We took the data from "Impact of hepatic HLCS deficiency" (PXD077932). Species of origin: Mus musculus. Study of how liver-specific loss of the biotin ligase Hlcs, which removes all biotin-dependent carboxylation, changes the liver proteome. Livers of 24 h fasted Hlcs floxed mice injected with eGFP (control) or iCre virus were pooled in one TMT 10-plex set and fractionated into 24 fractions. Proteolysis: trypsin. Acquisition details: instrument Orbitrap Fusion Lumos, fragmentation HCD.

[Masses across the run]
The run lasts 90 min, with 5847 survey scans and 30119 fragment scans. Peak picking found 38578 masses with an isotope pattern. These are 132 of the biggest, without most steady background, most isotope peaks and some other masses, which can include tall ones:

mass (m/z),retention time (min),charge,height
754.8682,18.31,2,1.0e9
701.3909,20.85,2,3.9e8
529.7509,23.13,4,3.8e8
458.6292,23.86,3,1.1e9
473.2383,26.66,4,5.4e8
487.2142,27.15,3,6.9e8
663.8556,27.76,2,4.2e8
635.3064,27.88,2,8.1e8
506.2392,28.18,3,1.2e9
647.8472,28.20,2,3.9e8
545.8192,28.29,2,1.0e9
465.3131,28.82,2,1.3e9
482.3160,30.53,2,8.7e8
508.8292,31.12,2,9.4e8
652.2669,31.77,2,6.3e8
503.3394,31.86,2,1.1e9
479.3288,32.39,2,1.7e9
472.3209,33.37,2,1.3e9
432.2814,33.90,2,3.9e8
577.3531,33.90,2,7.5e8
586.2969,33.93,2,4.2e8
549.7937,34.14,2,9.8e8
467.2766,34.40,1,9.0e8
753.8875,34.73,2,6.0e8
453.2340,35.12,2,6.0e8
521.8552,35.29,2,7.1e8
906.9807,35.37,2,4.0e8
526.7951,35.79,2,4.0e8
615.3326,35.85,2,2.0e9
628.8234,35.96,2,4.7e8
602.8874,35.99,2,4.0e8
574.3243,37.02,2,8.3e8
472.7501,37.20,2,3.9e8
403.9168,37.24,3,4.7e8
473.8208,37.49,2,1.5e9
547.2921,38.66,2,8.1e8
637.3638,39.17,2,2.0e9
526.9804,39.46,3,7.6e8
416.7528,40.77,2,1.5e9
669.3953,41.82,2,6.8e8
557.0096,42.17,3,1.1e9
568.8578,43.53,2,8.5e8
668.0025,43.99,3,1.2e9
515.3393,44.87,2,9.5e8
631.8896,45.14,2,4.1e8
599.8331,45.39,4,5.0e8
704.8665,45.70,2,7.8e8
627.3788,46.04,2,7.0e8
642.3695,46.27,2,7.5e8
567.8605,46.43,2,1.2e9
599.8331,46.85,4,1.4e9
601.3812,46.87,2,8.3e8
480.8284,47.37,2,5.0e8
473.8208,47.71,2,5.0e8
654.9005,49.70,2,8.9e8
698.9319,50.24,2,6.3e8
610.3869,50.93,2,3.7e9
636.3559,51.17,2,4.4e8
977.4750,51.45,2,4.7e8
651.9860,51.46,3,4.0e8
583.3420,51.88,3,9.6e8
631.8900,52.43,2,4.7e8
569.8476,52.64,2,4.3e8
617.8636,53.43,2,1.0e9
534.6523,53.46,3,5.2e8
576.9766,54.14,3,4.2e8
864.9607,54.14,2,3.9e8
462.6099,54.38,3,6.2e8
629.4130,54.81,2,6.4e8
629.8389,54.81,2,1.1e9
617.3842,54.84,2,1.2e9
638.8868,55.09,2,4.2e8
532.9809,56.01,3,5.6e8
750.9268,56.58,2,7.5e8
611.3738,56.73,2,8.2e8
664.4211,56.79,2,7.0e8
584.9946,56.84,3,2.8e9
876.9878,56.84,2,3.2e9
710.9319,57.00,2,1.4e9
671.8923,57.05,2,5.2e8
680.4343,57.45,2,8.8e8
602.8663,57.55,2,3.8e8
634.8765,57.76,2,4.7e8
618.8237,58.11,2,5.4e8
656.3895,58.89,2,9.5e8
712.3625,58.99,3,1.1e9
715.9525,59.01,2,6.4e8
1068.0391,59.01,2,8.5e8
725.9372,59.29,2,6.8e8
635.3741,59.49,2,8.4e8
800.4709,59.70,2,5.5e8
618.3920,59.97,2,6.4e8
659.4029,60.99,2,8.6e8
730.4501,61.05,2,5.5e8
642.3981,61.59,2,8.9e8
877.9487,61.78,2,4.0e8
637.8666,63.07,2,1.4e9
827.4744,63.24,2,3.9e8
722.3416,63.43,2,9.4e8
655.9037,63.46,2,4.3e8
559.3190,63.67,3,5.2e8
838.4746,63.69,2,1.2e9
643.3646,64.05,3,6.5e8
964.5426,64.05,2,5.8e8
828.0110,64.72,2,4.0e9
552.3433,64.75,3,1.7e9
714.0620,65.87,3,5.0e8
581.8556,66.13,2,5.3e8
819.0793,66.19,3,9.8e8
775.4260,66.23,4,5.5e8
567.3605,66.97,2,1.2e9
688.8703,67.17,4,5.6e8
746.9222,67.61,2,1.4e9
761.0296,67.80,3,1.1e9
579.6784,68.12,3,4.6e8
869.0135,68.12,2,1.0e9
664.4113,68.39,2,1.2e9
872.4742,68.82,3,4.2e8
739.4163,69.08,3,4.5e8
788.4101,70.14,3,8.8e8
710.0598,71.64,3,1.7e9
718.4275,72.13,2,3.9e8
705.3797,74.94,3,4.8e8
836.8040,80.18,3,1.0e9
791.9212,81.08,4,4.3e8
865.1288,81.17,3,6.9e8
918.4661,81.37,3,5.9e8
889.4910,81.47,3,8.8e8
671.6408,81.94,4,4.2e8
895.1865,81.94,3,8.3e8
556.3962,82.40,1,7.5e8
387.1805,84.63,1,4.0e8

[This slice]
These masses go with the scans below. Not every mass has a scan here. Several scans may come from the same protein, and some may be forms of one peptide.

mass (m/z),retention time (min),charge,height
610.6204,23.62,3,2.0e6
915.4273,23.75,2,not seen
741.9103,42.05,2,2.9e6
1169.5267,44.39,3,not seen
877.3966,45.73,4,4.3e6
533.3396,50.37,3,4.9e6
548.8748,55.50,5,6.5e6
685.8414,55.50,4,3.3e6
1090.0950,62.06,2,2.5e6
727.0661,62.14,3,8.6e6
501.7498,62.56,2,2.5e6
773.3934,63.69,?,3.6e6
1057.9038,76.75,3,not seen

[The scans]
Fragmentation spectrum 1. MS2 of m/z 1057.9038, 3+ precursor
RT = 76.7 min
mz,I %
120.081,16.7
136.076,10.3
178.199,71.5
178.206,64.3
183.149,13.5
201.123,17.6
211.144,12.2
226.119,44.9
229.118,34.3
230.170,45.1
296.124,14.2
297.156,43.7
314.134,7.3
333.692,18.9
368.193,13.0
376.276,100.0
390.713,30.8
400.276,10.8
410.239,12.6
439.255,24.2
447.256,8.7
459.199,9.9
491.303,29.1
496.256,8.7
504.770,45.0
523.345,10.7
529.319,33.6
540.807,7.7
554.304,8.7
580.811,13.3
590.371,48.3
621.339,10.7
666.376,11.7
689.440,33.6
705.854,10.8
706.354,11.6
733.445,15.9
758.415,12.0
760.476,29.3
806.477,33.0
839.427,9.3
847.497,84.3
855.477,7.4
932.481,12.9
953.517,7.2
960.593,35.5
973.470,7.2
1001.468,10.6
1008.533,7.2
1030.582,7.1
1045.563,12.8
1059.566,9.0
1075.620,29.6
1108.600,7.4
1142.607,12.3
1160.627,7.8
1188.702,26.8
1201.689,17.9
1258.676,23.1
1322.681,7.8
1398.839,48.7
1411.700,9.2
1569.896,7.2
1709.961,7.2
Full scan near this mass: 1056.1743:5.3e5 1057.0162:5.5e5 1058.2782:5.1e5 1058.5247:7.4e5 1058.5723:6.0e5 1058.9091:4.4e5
ID: VEAPQALSENVLFGM(+15.99)GNPLLDISAVVDK(+229.16) [0.85]
Source protein: Adenosine kinase (Adk, P55264)
Fragment annotation:
mz,ion
376.276,y1 +K(+229.16)
491.303,y2 +D
590.371,y3 +V
689.440,y4 +V
760.476,y5 +A
960.593,y7 +IS
1075.620,y8 +D
1188.702,y9 +L
1398.839,y11 +PL
1569.896,y13 +GN
229.118,b2 +VE
1709.961,y15-64
201.123,a2
183.149,int(PL-28)
211.144,int(PL)
226.119,int(PQ)
297.156,int(APQ)
368.193,int(APQA)
410.239,int(PQAL)
439.255,int(PLLD)
120.081,immonium F
230.170,intact tag

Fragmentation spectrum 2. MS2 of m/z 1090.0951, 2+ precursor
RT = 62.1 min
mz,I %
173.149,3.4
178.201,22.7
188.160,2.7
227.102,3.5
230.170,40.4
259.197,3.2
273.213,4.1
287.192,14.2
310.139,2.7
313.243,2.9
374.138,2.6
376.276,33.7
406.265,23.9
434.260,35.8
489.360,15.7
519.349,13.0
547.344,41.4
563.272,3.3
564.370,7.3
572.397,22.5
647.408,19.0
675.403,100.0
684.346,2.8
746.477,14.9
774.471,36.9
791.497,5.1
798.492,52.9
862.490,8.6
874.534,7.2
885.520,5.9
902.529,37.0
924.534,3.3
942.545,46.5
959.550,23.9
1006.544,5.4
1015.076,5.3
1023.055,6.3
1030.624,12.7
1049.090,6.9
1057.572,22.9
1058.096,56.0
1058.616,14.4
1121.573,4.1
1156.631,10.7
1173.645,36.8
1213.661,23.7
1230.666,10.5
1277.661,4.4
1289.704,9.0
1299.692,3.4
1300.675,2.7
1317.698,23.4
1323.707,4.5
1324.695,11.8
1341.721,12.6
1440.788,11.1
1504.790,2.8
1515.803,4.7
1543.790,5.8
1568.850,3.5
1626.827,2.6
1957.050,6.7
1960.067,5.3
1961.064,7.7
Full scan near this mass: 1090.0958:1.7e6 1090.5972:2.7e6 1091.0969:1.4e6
ID: (+229.16)-GFLQVQGVDGSPEM(+15.99)LK(+229.16) [0.99]
Source protein: Methyltransferase like 27 (Mettl27, Q8BGM4)
Fragment annotation:
mz,ion
376.276,y1 +K(+229.16)
489.360,y2 +L
862.490,y5 +PEM(+15.99)
1006.544,y7 +GS
1121.573,y8 +D
1277.661,y10 +GV
1504.790,y12 +VQ
287.192,b1 +(+229.16)-G
434.260,b2 +F
547.344,b3 +L
675.403,b4 +Q
774.471,b5 +V
902.529,b6 +Q
959.550,b7 +G
1058.616,b8 +V
1173.645,b9 +D
1230.666,b10 +G
1317.698,b11 +S
1543.790,b13 +PE
572.397,y3-64
798.492,y5-64
885.520,y6-64
942.545,y7-64
1057.572,y8-64
1213.661,y10-64
1341.721,y11-64
1440.788,y12-64
1568.850,y13-64
1299.692,b11-18
1300.675,b11-17
1626.827,b14-64
259.197,a1
406.265,a2
519.349,a3
647.408,a4
746.477,a5
874.534,a6
1030.624,a8
1289.704,a11
1515.803,a13
1058.096,prec-64^2+
227.102,int(PE)
374.138,int(PEM(+15.99))
230.170,intact tag

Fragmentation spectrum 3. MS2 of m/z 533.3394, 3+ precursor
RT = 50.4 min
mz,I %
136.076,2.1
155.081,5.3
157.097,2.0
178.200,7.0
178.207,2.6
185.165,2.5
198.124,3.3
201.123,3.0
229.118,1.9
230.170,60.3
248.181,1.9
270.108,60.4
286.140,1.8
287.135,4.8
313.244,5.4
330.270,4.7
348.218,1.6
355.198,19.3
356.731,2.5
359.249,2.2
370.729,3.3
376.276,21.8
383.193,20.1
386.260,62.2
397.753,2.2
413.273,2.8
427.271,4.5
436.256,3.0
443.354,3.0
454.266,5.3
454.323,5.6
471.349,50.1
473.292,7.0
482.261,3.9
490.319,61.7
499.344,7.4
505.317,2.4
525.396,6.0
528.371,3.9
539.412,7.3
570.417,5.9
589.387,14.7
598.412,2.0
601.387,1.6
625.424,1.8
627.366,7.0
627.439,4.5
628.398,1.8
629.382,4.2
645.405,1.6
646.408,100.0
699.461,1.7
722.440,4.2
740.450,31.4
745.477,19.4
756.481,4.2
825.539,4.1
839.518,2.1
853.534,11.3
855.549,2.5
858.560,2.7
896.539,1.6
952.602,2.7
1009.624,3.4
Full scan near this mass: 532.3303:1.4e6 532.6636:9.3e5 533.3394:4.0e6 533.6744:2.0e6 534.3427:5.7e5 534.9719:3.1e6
ID: LK(+229.16)PGDLVGVNK(+229.16) [0.99]
Source protein: 26S proteasome regulatory subunit 6A (Psmc3, O88685)
Fragment annotation:
mz,ion
376.276,y1 +K(+229.16)
490.319,y2 +N
589.387,y3 +V
646.408,y4 +G
745.477,y5 +V
858.560,y6 +L
471.349,b2 +LK(+229.16)
625.424,b4 +PG
740.450,b5 +D
370.729,b5^2+
853.534,b6 +L
427.271,b6^2+
952.602,b7 +V
1009.624,b8 +G
505.317,b8^2+
359.249,y1-17
473.292,y2-17
628.398,y4-18
629.382,y4-17
454.323,b2-17
722.440,b5-18
443.354,a2
825.539,a6
155.081,int(PG)
157.097,int(VG)
201.123,int(DL-28)
229.118,int(DL)
270.108,int(PGD)
286.140,int(GDL)
383.193,int(PGDL)
482.261,int(PGDLV)
627.366,int(K(+229.16)PGD)
230.170,intact tag

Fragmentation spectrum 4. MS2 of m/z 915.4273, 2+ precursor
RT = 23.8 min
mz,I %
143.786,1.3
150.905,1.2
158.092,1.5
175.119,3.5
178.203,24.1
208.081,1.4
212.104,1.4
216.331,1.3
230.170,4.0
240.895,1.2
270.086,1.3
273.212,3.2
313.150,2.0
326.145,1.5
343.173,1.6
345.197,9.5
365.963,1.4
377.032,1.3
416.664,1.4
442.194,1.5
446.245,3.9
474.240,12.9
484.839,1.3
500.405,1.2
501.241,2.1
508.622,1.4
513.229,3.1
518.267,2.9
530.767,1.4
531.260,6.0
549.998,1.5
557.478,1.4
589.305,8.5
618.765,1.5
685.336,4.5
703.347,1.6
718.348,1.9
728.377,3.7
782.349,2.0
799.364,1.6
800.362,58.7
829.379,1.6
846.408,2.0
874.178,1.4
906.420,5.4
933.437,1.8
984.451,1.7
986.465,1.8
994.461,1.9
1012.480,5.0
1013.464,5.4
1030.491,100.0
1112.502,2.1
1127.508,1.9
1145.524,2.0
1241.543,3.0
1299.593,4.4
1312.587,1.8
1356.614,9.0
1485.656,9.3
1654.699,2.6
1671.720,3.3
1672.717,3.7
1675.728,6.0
ID: (+229.16)-DEGPGDPSQEAGTQGR [0.99]
Source protein: Opioid growth factor receptor (Ogfr, Q99PG2)
Fragment annotation:
mz,ion
175.119,y1 +R
518.267,y5
589.305,y6 +A
718.348,y7 +E
846.408,y8 +Q
933.437,y9 +S
1030.491,y10 +P
1145.524,y11 +D
1299.593,y13 +PG
1356.614,y14 +G
1485.656,y15 +E
345.197,b1 +(+229.16)-D
474.240,b2 +E
531.260,b3 +G
685.336,b5 +PG
800.362,b6 +D
984.451,b8 +PS
1112.502,b9 +Q
1241.543,b10 +E
1312.587,b11 +A
158.092,y1-17
343.173,y3-17
501.241,y5-17
829.379,y8-17
1012.480,y10-18
1013.464,y10-17
1127.508,y11-18
782.349,b6-18
446.245,a2
906.420,prec-18^2+
212.104,int(GPG)
313.150,int(PSQ)
442.194,int(PSQE)
513.229,int(PSQEA)
230.170,intact tag

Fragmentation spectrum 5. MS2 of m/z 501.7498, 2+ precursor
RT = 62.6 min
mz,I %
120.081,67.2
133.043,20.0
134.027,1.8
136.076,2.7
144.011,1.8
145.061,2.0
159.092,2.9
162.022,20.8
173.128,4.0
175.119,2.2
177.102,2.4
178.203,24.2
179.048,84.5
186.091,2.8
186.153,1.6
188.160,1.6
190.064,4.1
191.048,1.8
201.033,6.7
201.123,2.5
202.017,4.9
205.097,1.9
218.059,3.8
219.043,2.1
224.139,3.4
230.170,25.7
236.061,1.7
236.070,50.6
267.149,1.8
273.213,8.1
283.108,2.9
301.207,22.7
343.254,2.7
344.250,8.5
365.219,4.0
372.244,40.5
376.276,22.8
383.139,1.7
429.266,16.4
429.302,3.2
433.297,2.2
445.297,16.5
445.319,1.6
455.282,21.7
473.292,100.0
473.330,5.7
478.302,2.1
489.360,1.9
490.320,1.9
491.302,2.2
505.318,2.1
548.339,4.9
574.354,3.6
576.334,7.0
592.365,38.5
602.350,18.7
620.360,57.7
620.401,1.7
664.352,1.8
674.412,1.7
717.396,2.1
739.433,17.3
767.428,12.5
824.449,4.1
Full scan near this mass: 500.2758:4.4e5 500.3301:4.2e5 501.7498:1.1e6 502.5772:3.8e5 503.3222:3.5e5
ID: (+229.16)-AATFFGC(+57.02) [0.99]
Source protein: Adenosine kinase (Adk, P55264)
Fragment annotation:
mz,ion
179.048,y1 +C(+57.02)
236.070,y2 +G
383.139,y3 +F
301.207,b1 +(+229.16)-A
372.244,b2 +A
473.292,b3 +T
620.360,b4 +F
767.428,b5 +F
824.449,b6 +G
218.059,y2-18
455.282,b3-18
602.350,b4-18
273.213,a1
344.250,a2
445.297,a3
592.365,a4
739.433,a5
177.102,int(FG-28)
205.097,int(FG)
120.081,immonium F
133.043,immonium C(cam)
230.170,intact tag

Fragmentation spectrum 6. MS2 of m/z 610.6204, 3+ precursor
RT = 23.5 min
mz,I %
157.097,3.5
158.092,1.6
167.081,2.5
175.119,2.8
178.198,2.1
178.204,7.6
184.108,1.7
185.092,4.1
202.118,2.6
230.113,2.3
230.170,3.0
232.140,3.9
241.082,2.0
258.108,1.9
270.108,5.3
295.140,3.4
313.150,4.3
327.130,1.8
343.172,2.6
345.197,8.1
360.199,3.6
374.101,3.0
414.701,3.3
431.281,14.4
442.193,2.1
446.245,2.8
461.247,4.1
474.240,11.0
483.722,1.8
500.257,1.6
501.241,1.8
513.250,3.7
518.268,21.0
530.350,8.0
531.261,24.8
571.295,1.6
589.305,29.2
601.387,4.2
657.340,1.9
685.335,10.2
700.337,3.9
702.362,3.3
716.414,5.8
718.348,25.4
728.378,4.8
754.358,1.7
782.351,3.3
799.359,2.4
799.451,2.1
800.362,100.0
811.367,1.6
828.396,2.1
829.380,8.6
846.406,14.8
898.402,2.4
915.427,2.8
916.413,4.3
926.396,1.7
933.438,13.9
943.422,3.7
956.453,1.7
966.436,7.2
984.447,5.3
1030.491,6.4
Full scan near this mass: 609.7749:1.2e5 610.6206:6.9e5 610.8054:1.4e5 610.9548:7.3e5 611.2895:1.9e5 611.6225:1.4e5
The same neutral mass as scan 4, at another charge and at about the same time. Recurring here: that scan's b8, y1, y5, y6, y7, y8, y9 and y10.
ID: (+229.16)-DEGPGDPSQEAGTQGR [0.99]
Source protein: Opioid growth factor receptor (Ogfr, Q99PG2)
Fragment annotation:
mz,ion
175.119,y1 +R
232.140,y2 +G
360.199,y3 +Q
461.247,y4 +T
518.268,y5 +G
589.305,y6 +A
718.348,y7 +E
846.406,y8 +Q
933.438,y9 +S
1030.491,y10 +P
345.197,b1 +(+229.16)-D
474.240,b2 +E
531.261,b3 +G
685.335,b5 +PG
800.362,b6 +D
984.447,b8 +PS
158.092,y1-17
343.172,y3-17
500.257,y5-18
501.241,y5-17
571.295,y6-18
700.337,y7-18
828.396,y8-18
829.380,y8-17
414.701,y8-18^2+
915.427,y9-18
916.413,y9-17
513.250,b3-18
782.351,b6-18
966.436,b8-18
446.245,a2
657.340,a5
956.453,a8
157.097,int(PS-28)
167.081,int(PS-18)
185.092,int(PS)
202.118,int(TQ-28)
230.113,int(TQ)
258.108,int(QE)
270.108,int(PGD)
295.140,int(PSQ-18)
313.150,int(PSQ)
327.130,int(GPGD)
442.193,int(PSQE)
230.170,intact tag

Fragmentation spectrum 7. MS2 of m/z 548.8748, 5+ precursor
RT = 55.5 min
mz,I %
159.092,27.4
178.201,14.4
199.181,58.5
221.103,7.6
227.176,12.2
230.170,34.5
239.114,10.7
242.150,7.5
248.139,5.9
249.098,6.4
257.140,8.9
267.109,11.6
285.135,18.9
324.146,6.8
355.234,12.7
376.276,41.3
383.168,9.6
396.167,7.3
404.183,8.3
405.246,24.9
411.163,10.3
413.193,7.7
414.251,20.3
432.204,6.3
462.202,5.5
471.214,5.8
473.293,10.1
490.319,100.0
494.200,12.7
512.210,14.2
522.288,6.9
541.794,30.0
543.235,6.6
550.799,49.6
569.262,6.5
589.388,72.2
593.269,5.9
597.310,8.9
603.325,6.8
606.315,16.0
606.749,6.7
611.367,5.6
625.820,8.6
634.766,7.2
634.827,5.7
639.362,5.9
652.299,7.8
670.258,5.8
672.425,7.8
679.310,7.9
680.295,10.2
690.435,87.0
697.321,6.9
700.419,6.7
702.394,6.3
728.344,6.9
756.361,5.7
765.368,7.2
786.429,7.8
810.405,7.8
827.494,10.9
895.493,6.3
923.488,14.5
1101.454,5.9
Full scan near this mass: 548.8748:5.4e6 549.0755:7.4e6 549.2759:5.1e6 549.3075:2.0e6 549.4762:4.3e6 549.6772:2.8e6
ID: LIQFHFHWGSSDGQGSEHTVNK(+229.16) [0.99]
Source protein: Carbonic anhydrase 2 (Ca2, P00920)
Fragment annotation:
mz,ion
376.276,y1 +K(+229.16)
490.319,y2 +N
589.388,y3 +V
690.435,y4 +T
827.494,y5 +H
414.251,y5^2+
522.288,y7^2+ +SE
550.799,y8^2+ +G
227.176,b2 +LI
355.234,b3 +Q
639.362,b5 +FH
786.429,b6 +F
923.488,b7 +H
728.344,b12^2+
473.293,y2-17
672.425,y4-18
405.246,y5-18^2+
541.794,y8-18^2+
606.315,y9-17^2+
634.827,y10-17^2+
199.181,a2
611.367,a5
895.493,a7
221.103,int(HT-18)
239.114,int(HT)
242.150,int(IQ)
249.098,int(EH-18)
257.140,int(FH-28)
267.109,int(EH)
285.135,int(FH)
324.146,int(HW)
411.163,int(GSEH)
413.193,int(QFH)
432.204,int(FHF)
471.214,int(FHW)
569.262,int(FHFH)
159.092,immonium W
230.170,intact tag

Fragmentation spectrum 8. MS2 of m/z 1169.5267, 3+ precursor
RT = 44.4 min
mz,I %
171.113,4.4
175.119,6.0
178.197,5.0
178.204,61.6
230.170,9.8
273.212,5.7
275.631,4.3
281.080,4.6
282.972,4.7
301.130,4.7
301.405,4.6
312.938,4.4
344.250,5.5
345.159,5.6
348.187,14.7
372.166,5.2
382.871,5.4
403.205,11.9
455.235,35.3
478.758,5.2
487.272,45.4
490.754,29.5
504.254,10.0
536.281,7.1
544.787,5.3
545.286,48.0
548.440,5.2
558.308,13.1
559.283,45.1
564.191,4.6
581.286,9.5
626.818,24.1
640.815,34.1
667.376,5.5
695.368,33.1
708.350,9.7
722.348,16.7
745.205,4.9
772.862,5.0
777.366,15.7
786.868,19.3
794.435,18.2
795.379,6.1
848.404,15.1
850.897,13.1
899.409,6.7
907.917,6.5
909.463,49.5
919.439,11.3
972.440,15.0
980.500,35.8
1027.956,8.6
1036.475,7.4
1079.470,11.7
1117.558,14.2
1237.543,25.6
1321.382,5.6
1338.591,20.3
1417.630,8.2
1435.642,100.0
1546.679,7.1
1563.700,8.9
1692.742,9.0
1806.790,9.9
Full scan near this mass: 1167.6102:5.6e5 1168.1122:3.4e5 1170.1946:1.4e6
ID: (+229.16)-AADAHVDAHYYEQNEQPTGTC(+57.02)AAC(+57.02)ITGGNR [0.99]
Source protein: Adenosine kinase (Adk, P55264)
Fragment annotation:
mz,ion
175.119,y1 +R
403.205,y4 +GGN
504.254,y5 +T
777.366,y7 +C(+57.02)I
848.404,y8 +A
919.439,y9 +A
1079.470,y10 +C(+57.02)
1237.543,y12 +GT
1338.591,y13 +T
1435.642,y14 +P
1563.700,y15 +Q
1692.742,y16 +E
1806.790,y17 +N
487.272,b3 +(+229.16)-AAD
558.308,b4 +A
695.368,b5 +H
348.187,b5^2+
794.435,b6 +V
909.463,b7 +D
455.235,b7^2+
980.500,b8 +A
490.754,b8^2+
1117.558,b9 +H
559.283,b9^2+
640.815,b10^2+ +Y
722.348,b11^2+ +Y
786.868,b12^2+ +E
850.897,b13^2+ +Q
907.917,b14^2+ +N
972.440,b15^2+ +E
1036.475,b16^2+ +Q
1417.630,y14-18
1546.679,y15-17
899.409,b14-17^2+
1027.956,b16-17^2+
273.212,a1
344.250,a2
667.376,a5
301.130,int(HY)
345.159,int(AC(+57.02)I)
372.166,int(AHY)
230.170,intact tag

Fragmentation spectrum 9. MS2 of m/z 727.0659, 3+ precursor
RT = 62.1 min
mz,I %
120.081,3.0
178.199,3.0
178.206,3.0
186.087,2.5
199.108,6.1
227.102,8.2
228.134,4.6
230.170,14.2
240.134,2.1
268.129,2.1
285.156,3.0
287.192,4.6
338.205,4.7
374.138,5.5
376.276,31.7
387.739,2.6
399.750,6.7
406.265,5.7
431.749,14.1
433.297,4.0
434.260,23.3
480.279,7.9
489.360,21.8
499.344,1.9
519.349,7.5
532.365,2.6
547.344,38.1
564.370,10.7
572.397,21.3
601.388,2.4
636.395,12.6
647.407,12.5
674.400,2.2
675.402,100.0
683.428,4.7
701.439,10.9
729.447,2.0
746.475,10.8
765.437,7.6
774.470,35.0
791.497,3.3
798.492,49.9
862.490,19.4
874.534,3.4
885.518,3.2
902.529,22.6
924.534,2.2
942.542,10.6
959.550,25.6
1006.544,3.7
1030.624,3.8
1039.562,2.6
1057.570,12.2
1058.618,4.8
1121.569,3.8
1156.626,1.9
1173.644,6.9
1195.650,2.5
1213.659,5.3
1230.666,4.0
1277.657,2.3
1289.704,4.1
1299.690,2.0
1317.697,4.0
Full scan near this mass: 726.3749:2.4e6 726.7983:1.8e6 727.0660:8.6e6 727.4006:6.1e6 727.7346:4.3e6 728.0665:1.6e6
Same neutral mass as scan 2, in a different charge state and at about the same time. Recurring here: scan 2's b10, b11, y1, y2, y5, y7, y8 and y10.
ID: (+229.16)-GFLQVQGVDGSPEM(+15.99)LK(+229.16) [0.99]
Source protein: Methyltransferase like 27 (Mettl27, Q8BGM4)
Fragment annotation:
mz,ion
376.276,y1 +K(+229.16)
489.360,y2 +L
636.395,y3 +M(+15.99)
765.437,y4 +E
862.490,y5 +P
431.749,y5^2+
1006.544,y7 +GS
1121.569,y8 +D
1277.657,y10 +GV
287.192,b1 +(+229.16)-G
434.260,b2 +F
547.344,b3 +L
675.402,b4 +Q
774.470,b5 +V
902.529,b6 +Q
959.550,b7 +G
1058.618,b8 +V
1173.644,b9 +D
1230.666,b10 +G
1317.697,b11 +S
572.397,y3-64
701.439,y4-64
798.492,y5-64
399.750,y5-64^2+
885.518,y6-64
942.542,y7-64
1057.570,y8-64
1213.659,y10-64
1156.626,b9-17
1299.690,b11-18
406.265,a2
519.349,a3
647.407,a4
746.475,a5
874.534,a6
1030.624,a8
1289.704,a11
186.087,int(QG)
199.108,int(PE-28)
227.102,int(PE)
228.134,int(QV)
285.156,int(VQG)
374.138,int(PEM(+15.99))
120.081,immonium F
230.170,intact tag

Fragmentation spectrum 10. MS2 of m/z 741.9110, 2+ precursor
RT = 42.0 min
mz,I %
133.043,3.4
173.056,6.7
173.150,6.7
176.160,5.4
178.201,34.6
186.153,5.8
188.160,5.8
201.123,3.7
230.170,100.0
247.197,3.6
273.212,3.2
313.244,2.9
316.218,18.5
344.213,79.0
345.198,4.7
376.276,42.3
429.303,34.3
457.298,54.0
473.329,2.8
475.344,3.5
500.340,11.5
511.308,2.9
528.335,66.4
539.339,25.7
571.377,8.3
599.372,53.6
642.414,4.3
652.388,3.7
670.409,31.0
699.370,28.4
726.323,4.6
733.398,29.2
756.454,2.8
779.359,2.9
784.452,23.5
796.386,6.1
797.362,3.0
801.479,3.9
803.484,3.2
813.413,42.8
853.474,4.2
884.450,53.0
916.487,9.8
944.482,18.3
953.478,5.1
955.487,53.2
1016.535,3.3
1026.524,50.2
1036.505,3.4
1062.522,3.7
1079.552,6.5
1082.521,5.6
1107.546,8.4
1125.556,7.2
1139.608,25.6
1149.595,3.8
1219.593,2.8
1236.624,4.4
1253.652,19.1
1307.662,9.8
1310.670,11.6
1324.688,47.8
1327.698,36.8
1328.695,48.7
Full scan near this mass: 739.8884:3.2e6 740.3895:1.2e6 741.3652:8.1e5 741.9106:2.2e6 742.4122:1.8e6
ID: (+229.16)-NLAAANC(+57.02)YK(+229.16) [0.99]
Source protein: Adenosine kinase (Adk, P55264)
Fragment annotation:
mz,ion
376.276,y1 +K(+229.16)
539.339,y2 +Y
699.370,y3 +C(+57.02)
813.413,y4 +N
884.450,y5 +A
955.487,y6 +A
1026.524,y7 +A
1139.608,y8 +L
344.213,b1 +(+229.16)-N
457.298,b2 +L
528.335,b3 +A
599.372,b4 +A
670.409,b5 +A
784.452,b6 +N
944.482,b7 +C(+57.02)
1107.546,b8 +Y
796.386,y4-17
511.308,b3-17
316.218,a1
429.303,a2
500.340,a3
571.377,a4
642.414,a5
756.454,a6
916.487,a7
1079.552,a8
733.398,prec-17^2+
133.043,immonium C(cam)
230.170,intact tag

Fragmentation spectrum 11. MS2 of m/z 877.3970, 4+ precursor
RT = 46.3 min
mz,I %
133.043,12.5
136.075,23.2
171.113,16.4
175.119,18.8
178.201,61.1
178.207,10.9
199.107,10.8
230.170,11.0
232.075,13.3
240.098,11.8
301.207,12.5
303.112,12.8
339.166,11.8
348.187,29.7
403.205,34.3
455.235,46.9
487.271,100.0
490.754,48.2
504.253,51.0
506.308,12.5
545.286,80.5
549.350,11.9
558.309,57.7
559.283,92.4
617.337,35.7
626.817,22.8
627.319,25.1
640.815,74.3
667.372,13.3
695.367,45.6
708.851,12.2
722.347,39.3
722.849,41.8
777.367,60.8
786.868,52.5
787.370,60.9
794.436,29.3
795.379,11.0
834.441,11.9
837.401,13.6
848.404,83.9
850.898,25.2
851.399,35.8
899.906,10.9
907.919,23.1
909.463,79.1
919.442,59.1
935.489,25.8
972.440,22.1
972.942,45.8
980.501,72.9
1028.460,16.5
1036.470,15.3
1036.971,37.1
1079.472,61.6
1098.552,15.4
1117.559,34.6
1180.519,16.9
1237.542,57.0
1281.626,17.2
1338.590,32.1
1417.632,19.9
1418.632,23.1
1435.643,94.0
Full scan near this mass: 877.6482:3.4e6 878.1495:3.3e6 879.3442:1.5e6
The same neutral mass as scan 8, at another charge, but 2 min later. Shared peaks include scan 8's y5, y7, y8, y9, y10, y12, y13 and y14.
ID: (+229.16)-AADAHVDAHYYEQNEQPTGTC(+57.02)AAC(+57.02)ITGGNR [0.99]
Source protein: Adenosine kinase (Adk, P55264)
Fragment annotation:
mz,ion
175.119,y1 +R
403.205,y4 +GGN
504.253,y5 +T
617.337,y6 +I
777.367,y7 +C(+57.02)
848.404,y8 +A
919.442,y9 +A
1079.472,y10 +C(+57.02)
1180.519,y11 +T
1237.542,y12 +G
1338.590,y13 +T
1435.643,y14 +P
301.207,b1 +(+229.16)-A
487.271,b3 +AD
558.309,b4 +A
695.367,b5 +H
348.187,b5^2+
794.436,b6 +V
909.463,b7 +D
455.235,b7^2+
980.501,b8 +A
490.754,b8^2+
1117.559,b9 +H
559.283,b9^2+
640.815,b10^2+ +Y
722.347,b11^2+ +Y
786.868,b12^2+ +E
850.898,b13^2+ +Q
907.919,b14^2+ +N
972.440,b15^2+ +E
1036.470,b16^2+ +Q
1417.632,y14-18
667.372,a5
171.113,int(PT-28)
199.107,int(PT)
232.075,int(C(+57.02)A)
303.112,int(C(+57.02)AA)
133.043,immonium C(cam)
136.075,immonium Y
230.170,intact tag
722.849,b11^2+ iso1
787.370,b12^2+ iso1
851.399,b13^2+ iso1
972.942,b15^2+ iso1
1036.971,b16^2+ iso1
1418.632,y14-18 iso1

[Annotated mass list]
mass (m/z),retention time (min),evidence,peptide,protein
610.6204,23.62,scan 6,(+229.16)-DEGPGDPSQEAGTQGR,Ogfr
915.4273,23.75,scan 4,(+229.16)-DEGPGDPSQEAGTQGR,Ogfr
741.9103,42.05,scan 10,(+229.16)-NLAAANC(+57.02)YK(+229.16),Adk
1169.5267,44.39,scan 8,(+229.16)-AADAHVDAHYYEQNEQPTGTC(+57.02)AAC(+57.02)ITGGNR,Adk
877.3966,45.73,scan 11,(+229.16)-AADAHVDAHYYEQNEQPTGTC(+57.02)AAC(+57.02)ITGGNR,Adk
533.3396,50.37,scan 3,LK(+229.16)PGDLVGVNK(+229.16),Psmc3
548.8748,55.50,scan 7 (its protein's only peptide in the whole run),LIQFHFHWGSSDGQGSEHTVNK(+229.16),Ca2 (rests on one peptide)
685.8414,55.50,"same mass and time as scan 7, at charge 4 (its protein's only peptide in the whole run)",LIQFHFHWGSSDGQGSEHTVNK(+229.16),Ca2 (rests on one peptide)
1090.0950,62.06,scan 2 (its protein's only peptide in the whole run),(+229.16)-GFLQVQGVDGSPEM(+15.99)LK(+229.16),Mettl27 (rests on one peptide)
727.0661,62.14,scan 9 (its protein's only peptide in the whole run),(+229.16)-GFLQVQGVDGSPEM(+15.99)LK(+229.16),Mettl27 (rests on one peptide)
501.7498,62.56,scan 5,(+229.16)-AATFFGC(+57.02),Adk
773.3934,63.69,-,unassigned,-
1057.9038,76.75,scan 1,VEAPQALSENVLFGM(+15.99)GNPLLDISAVVDK(+229.16),Adk

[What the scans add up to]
- Scans 1, 5, 8, 10 and 11: 4 peptides of Adenosine kinase (Adk, P55264). These scans cover residues 14-41, 99-105, 119-148 and 153-161 of its 361 residues.